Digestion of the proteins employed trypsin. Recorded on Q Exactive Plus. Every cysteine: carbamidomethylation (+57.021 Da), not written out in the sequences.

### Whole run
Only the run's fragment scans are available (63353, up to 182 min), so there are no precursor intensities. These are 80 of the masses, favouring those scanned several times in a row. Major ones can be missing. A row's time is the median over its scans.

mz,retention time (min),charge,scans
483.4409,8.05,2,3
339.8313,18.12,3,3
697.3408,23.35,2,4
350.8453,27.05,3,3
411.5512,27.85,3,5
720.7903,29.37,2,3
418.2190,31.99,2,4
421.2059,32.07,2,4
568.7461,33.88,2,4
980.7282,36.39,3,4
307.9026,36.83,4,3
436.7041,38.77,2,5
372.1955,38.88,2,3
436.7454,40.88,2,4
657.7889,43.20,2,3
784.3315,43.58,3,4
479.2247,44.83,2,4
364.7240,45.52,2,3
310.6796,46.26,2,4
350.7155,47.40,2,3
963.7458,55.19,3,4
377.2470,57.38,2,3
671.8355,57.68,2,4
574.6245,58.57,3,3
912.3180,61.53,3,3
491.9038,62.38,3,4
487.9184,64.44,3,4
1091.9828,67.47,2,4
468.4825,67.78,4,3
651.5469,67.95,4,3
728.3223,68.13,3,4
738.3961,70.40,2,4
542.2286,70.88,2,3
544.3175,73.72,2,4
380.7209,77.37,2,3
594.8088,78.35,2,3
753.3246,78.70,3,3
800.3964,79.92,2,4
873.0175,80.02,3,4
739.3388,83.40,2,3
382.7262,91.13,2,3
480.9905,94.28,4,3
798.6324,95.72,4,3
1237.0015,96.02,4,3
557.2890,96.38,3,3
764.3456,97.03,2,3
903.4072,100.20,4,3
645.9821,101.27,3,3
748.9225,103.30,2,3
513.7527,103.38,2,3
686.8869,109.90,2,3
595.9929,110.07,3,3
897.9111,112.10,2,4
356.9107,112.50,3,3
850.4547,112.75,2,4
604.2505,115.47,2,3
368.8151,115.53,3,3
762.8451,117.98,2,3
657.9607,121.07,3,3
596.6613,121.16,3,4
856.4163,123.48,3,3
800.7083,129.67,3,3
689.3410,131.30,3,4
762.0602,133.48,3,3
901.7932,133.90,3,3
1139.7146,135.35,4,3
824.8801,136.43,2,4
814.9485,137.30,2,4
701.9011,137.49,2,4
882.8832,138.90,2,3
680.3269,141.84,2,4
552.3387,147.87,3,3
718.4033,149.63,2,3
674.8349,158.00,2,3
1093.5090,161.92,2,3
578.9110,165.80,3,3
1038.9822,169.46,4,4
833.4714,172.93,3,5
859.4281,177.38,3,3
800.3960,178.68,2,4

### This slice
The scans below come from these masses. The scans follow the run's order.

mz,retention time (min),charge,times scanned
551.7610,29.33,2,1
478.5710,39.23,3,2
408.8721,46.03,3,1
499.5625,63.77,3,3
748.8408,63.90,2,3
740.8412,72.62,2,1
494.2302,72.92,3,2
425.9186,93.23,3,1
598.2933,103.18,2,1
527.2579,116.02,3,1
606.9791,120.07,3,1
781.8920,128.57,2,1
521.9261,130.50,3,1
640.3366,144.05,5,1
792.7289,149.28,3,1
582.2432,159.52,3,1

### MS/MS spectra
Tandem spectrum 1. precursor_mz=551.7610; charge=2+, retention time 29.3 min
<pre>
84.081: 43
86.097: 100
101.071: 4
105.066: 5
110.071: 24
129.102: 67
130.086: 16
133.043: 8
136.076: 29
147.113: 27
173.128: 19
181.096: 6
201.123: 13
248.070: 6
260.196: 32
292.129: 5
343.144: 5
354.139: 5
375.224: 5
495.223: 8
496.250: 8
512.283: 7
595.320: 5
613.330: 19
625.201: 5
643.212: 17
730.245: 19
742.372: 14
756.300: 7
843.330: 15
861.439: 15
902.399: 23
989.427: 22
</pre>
Sequence: LSCETHDLK
Conf.: high, 99%
Interpreted peaks:
y1+ 147.113
y2+ 260.196
y3+ 375.224
y4+ 512.283
y5+ 613.330
y6+ 742.372
y7+ 902.399
y8+ 989.427
y8++ 495.223
b2+ 201.123
b7+ 843.330
y1-H2O+ 129.102
y1-NH3+ 130.086
y5-H2O+ 595.320
b3-H2O+ 343.144
a2+ 173.128
SC internal 248.070
THD internal 354.139
immonium K-NH3 84.081
immonium L/I 86.097
immonium H 110.071
immonium C(cam) 133.043

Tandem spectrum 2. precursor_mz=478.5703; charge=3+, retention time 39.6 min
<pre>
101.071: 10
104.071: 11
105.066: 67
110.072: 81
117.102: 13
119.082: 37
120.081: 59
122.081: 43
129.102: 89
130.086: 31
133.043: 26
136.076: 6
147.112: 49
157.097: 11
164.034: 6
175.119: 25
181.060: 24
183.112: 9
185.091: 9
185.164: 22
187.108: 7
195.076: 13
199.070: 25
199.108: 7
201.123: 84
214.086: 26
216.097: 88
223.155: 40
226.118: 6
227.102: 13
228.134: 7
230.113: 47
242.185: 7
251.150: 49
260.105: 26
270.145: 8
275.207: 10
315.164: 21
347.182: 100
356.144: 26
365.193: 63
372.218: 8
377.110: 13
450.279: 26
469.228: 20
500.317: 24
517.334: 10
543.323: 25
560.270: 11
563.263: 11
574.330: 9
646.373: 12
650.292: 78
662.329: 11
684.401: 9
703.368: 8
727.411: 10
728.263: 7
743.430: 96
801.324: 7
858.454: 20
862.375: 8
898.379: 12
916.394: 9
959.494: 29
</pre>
Sequence: SQVCTDPEEIKK
Conf.: high, 99%
Interpreted peaks:
y1+ 147.112
y2+ 275.207
y4+ 517.334
y5+ 646.373
y6+ 743.430
y6++ 372.218
y7+ 858.454
y8+ 959.494
y9++ 560.270
b2+ 216.097
b3+ 315.164
y1-H2O+ 129.102
y1-NH3+ 130.086
b2-NH3+ 199.070
PEE internal 356.144
CTD internal 377.110
PEEI internal 469.228
immonium Q 101.071
immonium C(cam) 133.043

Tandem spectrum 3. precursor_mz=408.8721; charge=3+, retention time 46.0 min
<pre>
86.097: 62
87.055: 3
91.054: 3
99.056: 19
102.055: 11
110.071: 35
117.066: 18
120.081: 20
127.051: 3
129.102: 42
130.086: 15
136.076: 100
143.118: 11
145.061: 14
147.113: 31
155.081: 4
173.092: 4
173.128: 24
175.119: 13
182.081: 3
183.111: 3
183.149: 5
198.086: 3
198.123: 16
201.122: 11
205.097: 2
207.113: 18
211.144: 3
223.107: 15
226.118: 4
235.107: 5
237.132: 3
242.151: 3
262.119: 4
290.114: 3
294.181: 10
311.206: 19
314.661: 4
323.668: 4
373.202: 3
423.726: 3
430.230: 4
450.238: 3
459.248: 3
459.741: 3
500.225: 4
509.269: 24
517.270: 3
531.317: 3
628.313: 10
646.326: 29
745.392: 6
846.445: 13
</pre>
Sequence: GSYATVHTGGFK
Conf.: high, 99%
Interpreted peaks:
y1+ 147.113
y2+ 294.181
y5+ 509.269
y6+ 646.326
y6++ 323.668
y7+ 745.392
y7++ 373.202
y8+ 846.445
y8++ 423.726
y9++ 459.248
b2+ 145.061
y1-H2O+ 129.102
y1-NH3+ 130.086
y6-H2O+ 628.313
y6-H2O++ 314.661
y9-H2O++ 450.238
b2-H2O+ 127.051
b3-H2O+ 290.114
a2+ 117.066
AT-H2O internal 155.081
AT internal 173.092
TV-CO internal 173.128
TV-H2O internal 183.111
TV internal 201.122
GF internal 205.097
YA-CO internal 207.113
YA internal 235.107
VH internal 237.132
GGF internal 262.119
immonium H 110.071
immonium F 120.081
immonium Y 136.076

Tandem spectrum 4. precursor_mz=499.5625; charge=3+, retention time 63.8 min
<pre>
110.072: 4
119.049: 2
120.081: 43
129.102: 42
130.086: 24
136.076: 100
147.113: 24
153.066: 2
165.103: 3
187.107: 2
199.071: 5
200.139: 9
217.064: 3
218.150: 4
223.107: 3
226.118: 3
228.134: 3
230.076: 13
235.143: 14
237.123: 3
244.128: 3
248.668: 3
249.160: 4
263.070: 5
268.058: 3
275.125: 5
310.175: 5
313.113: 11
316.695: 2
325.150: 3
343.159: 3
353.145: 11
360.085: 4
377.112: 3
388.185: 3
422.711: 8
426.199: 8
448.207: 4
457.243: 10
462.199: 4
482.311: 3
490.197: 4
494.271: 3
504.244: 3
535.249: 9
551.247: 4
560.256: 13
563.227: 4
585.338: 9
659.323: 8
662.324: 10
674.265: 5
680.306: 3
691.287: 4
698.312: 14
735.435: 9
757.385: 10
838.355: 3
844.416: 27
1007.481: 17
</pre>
Sequence: M(+15.99)DNIYSGDKFYK
Conf.: high, 99%
Interpreted peaks:
y1+ 147.113
y2+ 310.175
y3+ 457.243
y4+ 585.338
y6+ 757.385
y7+ 844.416
y7++ 422.711
y8+ 1007.481
y8++ 504.244
b2+ 263.070
b3+ 377.112
b4+ 490.197
y1-H2O+ 129.102
y1-NH3+ 130.086
b2-CH4SO+ 199.071
b3-CH4SO+ 313.113
b3-NH3+ 360.085
b4-CH4SO+ 426.199
a4+ 462.199
NI-CO internal 200.139
NI internal 228.134
DN internal 230.076
DK internal 244.128
DNI internal 343.159
SGDK internal 388.185
immonium F 120.081
immonium Y 136.076

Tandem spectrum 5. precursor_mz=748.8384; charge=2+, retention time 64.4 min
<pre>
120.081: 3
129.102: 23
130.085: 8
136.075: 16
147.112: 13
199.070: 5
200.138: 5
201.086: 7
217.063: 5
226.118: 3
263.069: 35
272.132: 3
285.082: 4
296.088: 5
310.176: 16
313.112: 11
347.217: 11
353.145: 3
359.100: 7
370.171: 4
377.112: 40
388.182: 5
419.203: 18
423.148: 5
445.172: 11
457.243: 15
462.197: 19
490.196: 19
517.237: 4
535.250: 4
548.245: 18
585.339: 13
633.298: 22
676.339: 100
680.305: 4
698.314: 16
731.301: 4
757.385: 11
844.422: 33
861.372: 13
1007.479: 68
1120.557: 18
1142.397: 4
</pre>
Same neutral mass as scan 4, at another charge. The peaks in common include that scan's b4+, y1+, y2+, y3+, y4+, y6+, y7+ and y8+.
Sequence: M(+15.99)DNIYSGDKFYK
Conf.: high, 99%
Interpreted peaks:
y1+ 147.112
y2+ 310.176
y3+ 457.243
y4+ 585.339
y6+ 757.385
y7+ 844.422
y8+ 1007.479
y9+ 1120.557
b2+ 263.069
b3+ 377.112
b4+ 490.196
y1-H2O+ 129.102
y1-NH3+ 130.085
b2-CH4SO+ 199.070
b3-CH4SO+ 313.112
b3-H2O+ 359.100
SGDK internal 388.182
YSGD internal 423.148
immonium F 120.081
immonium Y 136.075

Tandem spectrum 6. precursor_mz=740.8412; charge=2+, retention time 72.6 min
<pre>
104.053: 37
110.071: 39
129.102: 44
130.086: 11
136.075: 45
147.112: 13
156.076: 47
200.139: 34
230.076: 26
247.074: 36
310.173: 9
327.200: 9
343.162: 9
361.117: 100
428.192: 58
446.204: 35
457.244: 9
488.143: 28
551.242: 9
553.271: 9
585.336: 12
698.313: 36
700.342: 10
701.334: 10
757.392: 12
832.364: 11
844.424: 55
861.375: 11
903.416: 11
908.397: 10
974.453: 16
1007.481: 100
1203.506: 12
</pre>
Relative to scan 5, this peptide measures about 15.99 Da lighter. The peaks in common include scan 5's y1+, y2+, y3+, y4+, y6+, y7+ and y8+. Shifted by that mass: that scan's b2+ to 247.074, b3+ to 361.117.
Sequence: MDNIYSGDKFYK
Conf.: high, 99%
Interpreted peaks:
y1+ 147.112
y2+ 310.173
y3+ 457.244
y4+ 585.336
y6+ 757.392
y7+ 844.424
y8+ 1007.481
b2+ 247.074
b3+ 361.117
y1-H2O+ 129.102
y1-NH3+ 130.086
DN internal 230.076
DNI internal 343.162
immonium M 104.053
immonium Y 136.075

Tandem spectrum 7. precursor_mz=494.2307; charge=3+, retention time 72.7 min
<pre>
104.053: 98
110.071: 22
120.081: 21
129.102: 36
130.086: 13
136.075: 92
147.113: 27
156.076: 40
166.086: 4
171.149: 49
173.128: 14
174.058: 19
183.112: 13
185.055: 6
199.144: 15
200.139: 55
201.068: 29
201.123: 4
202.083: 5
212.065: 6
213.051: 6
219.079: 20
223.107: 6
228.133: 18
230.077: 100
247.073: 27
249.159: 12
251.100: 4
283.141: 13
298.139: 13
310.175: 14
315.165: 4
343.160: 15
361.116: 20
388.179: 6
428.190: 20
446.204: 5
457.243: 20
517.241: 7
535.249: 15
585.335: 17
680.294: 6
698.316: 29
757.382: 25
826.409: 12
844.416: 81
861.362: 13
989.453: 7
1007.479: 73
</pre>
Same neutral mass as scan 6, at another charge and at about the same time. Shared peaks include that scan's b3+, y1+, y2+, y3+, y4+, y6+, y7+ and y8+.
Sequence: MDNIYSGDKFYK
Conf.: high, 99%
Interpreted peaks:
y1+ 147.113
y2+ 310.175
y3+ 457.243
y4+ 585.335
y6+ 757.382
y7+ 844.416
y8+ 1007.479
b2+ 247.073
b3+ 361.116
y1-H2O+ 129.102
y1-NH3+ 130.086
y7-H2O+ 826.409
a2+ 219.079
NI-CO internal 200.139
DN-CO internal 202.083
YS-CO internal 223.107
NI internal 228.133
DN internal 230.077
YS internal 251.100
DNI internal 343.160
SGDK internal 388.179
immonium M 104.053
immonium F 120.081
immonium Y 136.075

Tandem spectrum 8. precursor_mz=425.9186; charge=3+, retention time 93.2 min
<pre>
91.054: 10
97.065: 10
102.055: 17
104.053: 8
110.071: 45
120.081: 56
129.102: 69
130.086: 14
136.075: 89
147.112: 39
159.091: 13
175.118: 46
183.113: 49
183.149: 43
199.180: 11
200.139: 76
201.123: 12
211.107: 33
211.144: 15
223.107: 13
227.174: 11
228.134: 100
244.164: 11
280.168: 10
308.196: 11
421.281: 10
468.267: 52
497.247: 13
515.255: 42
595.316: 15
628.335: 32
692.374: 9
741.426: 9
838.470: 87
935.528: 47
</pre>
Sequence: INLPPLIHGSSK
Conf.: high, 99%
Interpreted peaks:
y1+ 147.112
y5+ 515.255
y6+ 628.335
y7+ 741.426
y8+ 838.470
y9+ 935.528
y9++ 468.267
b2+ 228.134
y1-H2O+ 129.102
y1-NH3+ 130.086
y5-H2O+ 497.247
b2-NH3+ 211.107
a2+ 200.139
LP-CO internal 183.149
LI-CO internal 199.180
LP internal 211.144
LI internal 227.174
LPP internal 308.196
LPPL internal 421.281
immonium H 110.071

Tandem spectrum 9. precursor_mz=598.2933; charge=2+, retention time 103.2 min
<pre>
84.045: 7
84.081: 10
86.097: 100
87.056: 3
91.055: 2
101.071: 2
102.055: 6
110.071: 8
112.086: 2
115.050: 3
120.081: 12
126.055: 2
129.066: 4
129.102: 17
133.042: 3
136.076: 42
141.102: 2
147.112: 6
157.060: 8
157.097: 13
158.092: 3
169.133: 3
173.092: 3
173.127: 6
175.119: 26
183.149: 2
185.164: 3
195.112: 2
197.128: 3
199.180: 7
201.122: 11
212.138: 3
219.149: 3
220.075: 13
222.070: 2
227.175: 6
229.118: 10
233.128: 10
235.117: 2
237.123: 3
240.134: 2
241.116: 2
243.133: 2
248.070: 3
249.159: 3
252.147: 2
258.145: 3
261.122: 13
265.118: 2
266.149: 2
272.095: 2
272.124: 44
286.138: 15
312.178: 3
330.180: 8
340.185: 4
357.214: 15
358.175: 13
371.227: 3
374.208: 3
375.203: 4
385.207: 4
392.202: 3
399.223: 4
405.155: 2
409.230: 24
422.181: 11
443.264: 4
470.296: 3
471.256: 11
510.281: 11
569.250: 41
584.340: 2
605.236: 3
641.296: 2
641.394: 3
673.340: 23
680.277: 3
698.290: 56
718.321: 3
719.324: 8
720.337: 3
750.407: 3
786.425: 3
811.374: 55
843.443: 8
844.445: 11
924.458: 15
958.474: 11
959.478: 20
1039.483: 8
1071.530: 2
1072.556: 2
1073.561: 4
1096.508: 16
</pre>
Sequence: VGDLLEFSCR
Conf.: high, 99%
Interpreted peaks:
y1+ 175.119
y3+ 422.181
y4+ 569.250
y5+ 698.290
y6+ 811.374
y7+ 924.458
y8+ 1039.483
y9+ 1096.508
b2+ 157.097
b3+ 272.124
b4+ 385.207
y1-NH3+ 158.092
y3-NH3+ 405.155
y5-H2O+ 680.277
a2+ 129.102
a4+ 357.214
LL-CO internal 199.180
DL-CO internal 201.122
SC-CO internal 220.075
LL internal 227.175
DL internal 229.118
LE internal 243.133
SC internal 248.070
GDL internal 286.138
GDLL internal 399.223
immonium E-H2O 84.045
immonium L/I 86.097
immonium E 102.055
immonium R-NH3 112.086
immonium F 120.081
immonium C(cam) 133.042

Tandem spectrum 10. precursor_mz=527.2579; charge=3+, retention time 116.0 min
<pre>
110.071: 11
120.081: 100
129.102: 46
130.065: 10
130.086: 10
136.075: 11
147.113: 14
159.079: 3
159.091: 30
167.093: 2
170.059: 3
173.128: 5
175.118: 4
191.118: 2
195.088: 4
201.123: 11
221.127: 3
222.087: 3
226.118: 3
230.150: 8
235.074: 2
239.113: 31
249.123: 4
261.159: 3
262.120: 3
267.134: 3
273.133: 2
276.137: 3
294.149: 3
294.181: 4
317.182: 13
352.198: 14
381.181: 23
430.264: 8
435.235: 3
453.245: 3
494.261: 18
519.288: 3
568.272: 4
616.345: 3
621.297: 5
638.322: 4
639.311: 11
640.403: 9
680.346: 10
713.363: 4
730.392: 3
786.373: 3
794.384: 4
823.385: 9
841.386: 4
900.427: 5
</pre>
Sequence: THITN(+0.98)AFNWLSM(+15.99)K
Conf.: high, 99%
Interpreted peaks:
y1+ 147.113
y2+ 294.149
y3+ 381.181
y4+ 494.261
y5+ 680.346
y6+ 794.384
b2+ 239.113
b3+ 352.198
b4+ 453.245
b5+ 568.272
b6+ 639.311
b7+ 786.373
b8+ 900.427
y1-H2O+ 129.102
y1-NH3+ 130.086
y2-CH4SO+ 230.150
y2-H2O+ 276.137
y3-CH4SO+ 317.182
y4-CH4SO+ 430.264
y5-CH4SO+ 616.345
y6-CH4SO+ 730.392
b4-H2O+ 435.235
b6-H2O+ 621.297
LS-CO internal 173.128
LS internal 201.123
SM(+15.99) internal 235.074
FN internal 262.120
immonium H 110.071
immonium F 120.081
immonium W 159.091

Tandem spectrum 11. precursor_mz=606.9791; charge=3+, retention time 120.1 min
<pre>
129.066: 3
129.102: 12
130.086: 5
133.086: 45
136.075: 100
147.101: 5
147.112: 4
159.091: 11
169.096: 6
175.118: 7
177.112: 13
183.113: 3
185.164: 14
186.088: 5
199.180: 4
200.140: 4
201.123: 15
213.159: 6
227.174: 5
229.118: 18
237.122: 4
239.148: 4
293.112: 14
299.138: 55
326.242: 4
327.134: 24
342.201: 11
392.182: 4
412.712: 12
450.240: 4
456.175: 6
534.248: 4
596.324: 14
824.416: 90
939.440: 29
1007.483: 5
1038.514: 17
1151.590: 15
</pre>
Sequence: YYEVILVDPMHNAVR
Conf.: high, 99%
Interpreted peaks:
y1+ 175.118
y5+ 596.324
y7+ 824.416
y7++ 412.712
y8+ 939.440
y9+ 1038.514
y10+ 1151.590
b2+ 327.134
b3+ 456.175
a2+ 299.138
VI-CO internal 185.164
NA internal 186.088
IL-CO internal 199.180
EV-CO internal 201.123
VI internal 213.159
IL internal 227.174
EV internal 229.118
YE internal 293.112
VIL internal 326.242
EVI internal 342.201
YEV internal 392.182
immonium Y 136.075

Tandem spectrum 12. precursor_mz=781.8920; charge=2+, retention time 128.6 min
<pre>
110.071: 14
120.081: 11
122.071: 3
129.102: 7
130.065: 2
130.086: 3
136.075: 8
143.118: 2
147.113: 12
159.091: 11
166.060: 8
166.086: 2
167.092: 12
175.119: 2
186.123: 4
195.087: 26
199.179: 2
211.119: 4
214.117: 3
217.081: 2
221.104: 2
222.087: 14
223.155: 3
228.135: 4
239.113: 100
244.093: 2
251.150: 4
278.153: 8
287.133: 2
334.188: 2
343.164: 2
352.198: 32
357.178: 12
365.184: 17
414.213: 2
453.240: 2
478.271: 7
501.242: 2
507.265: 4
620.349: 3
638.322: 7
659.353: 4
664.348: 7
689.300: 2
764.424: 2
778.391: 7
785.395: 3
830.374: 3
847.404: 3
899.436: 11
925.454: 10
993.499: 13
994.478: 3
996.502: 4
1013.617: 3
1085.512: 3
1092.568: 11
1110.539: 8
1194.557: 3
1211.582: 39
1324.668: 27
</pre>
Against scan 10, this peptide measures about 16.98 Da lighter. Shared peaks include scan 10's b2+, b3+, b4+ and y1+.
Sequence: THITNAFNWLSMK
Conf.: high, 99%
Interpreted peaks:
y1+ 147.113
y2+ 278.153
y3+ 365.184
y4+ 478.271
y5+ 664.348
y6+ 778.391
y7+ 925.454
y8+ 996.502
y9+ 1110.539
y10+ 1211.582
y11+ 1324.668
b2+ 239.113
b3+ 352.198
b4+ 453.240
b6+ 638.322
b7+ 785.395
b8+ 899.436
b9+ 1085.512
y1-H2O+ 129.102
y1-NH3+ 130.086
y10-NH3+ 1194.557
b2-H2O+ 221.104
b3-H2O+ 334.188
a2+ 211.119
HI-CO internal 223.155
HI internal 251.150
TNA internal 287.133
NWL internal 414.213
NWLS internal 501.242
immonium H 110.071
immonium F 120.081
immonium W 159.091

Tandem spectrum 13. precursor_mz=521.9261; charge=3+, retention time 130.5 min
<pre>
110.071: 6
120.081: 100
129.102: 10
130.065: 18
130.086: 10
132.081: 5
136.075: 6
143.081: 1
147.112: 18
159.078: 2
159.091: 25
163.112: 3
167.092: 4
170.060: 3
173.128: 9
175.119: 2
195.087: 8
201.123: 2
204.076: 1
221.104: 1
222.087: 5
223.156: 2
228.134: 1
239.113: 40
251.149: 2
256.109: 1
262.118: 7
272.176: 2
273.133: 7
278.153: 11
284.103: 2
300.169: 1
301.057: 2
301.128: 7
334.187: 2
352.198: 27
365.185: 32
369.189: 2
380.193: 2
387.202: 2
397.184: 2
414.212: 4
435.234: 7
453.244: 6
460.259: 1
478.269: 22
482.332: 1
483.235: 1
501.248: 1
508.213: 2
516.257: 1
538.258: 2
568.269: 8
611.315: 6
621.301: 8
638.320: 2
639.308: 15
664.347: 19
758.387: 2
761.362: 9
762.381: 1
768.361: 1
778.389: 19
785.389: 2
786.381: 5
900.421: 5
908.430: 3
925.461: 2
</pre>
Against scan 12, this peptide measures about 0.99 Da heavier. Shared peaks include scan 12's b4+, y1+, y2+, y3+, y4+, y5+, y6+ and y7+. Shifted by that mass: scan 12's b6+ to 639.308, b7+ to 786.381, b8+ to 900.421.
Sequence: THITN(+0.98)AFNWLSMK
Conf.: high, 99%
Interpreted peaks:
y1+ 147.112
y2+ 278.153
y3+ 365.185
y4+ 478.269
y5+ 664.347
y6+ 778.389
y7+ 925.461
b2+ 239.113
b3+ 352.198
b4+ 453.244
b5+ 568.269
b6+ 639.308
b7+ 786.381
b8+ 900.421
y1-H2O+ 129.102
y1-NH3+ 130.086
y4-H2O+ 460.259
y6-NH3+ 761.362
y7-NH3+ 908.430
b2-H2O+ 221.104
b3-H2O+ 334.187
b4-H2O+ 435.234
b6-H2O+ 621.301
b7-H2O+ 768.361
a6+ 611.315
a7+ 758.387
LS-CO internal 173.128
LS internal 201.123
HI-CO internal 223.156
HI internal 251.149
FN internal 262.118
WL-CO internal 272.176
NW-CO internal 273.133
WL internal 300.169
NW internal 301.128
WLS-H2O internal 369.189
WLS internal 387.202
NWL internal 414.212
NWLS internal 501.248
immonium H 110.071
immonium F 120.081
immonium W 159.091

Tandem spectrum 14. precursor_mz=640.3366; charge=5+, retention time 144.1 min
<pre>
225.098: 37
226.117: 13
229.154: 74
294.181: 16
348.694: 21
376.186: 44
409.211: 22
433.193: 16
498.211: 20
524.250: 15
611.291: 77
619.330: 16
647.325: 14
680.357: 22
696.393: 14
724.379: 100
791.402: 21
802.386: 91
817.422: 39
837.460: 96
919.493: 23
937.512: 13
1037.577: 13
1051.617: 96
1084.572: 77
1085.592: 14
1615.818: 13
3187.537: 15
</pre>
Sequence: LLSHCLLVTLASHHPADFTPAVHASLDKF
Conf.: fairly high, 90%
Interpreted peaks:
y2+ 294.181
y3+ 409.211
y6+ 680.357
y7+ 817.422
y10+ 1084.572
y15+ 1615.818
b5+ 611.291
b6+ 724.379
b7+ 837.460
b9+ 1037.577
SH internal 225.098
ASHH internal 433.193
LSHC internal 498.211

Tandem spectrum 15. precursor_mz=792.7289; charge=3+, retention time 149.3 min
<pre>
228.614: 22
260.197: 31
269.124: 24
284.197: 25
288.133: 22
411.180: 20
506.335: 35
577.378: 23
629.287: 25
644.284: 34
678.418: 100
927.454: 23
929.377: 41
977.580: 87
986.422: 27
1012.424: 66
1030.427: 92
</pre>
Sequence: STFGNHGGGNTPGNTWLTAFVLK
Conf.: fairly high, 90%
Interpreted peaks:
y2+ 260.197
y4+ 506.335
y5+ 577.378
y6+ 678.418
y8+ 977.580
b6+ 644.284
b10+ 929.377
b11+ 1030.427
b11-H2O+ 1012.424
PGN internal 269.124
TW internal 288.133

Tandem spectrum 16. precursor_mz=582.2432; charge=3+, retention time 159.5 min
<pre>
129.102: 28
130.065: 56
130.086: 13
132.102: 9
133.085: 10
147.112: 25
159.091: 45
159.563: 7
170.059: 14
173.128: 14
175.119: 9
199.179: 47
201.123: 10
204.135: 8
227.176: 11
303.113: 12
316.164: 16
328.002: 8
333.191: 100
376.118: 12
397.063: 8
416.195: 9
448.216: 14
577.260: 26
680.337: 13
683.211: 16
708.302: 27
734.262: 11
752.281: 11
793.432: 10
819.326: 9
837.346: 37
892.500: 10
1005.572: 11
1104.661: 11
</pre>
Sequence: unidentified

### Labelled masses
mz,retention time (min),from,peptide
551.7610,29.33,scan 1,LSCETHDLK
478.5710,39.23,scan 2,SQVCTDPEEIKK
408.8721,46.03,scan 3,GSYATVHTGGFK
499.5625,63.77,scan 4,M(+15.99)DNIYSGDKFYK
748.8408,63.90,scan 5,M(+15.99)DNIYSGDKFYK
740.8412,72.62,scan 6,MDNIYSGDKFYK
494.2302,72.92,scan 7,MDNIYSGDKFYK
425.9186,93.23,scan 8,INLPPLIHGSSK
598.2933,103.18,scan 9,VGDLLEFSCR
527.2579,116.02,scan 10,THITN(+0.98)AFNWLSM(+15.99)K
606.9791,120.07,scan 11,YYEVILVDPMHNAVR
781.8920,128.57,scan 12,THITNAFNWLSMK
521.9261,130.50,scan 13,THITN(+0.98)AFNWLSMK
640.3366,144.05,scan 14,LLSHCLLVTLASHHPADFTPAVHASLDKF
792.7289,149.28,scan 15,STFGNHGGGNTPGNTWLTAFVLK
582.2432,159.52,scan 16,unlabelled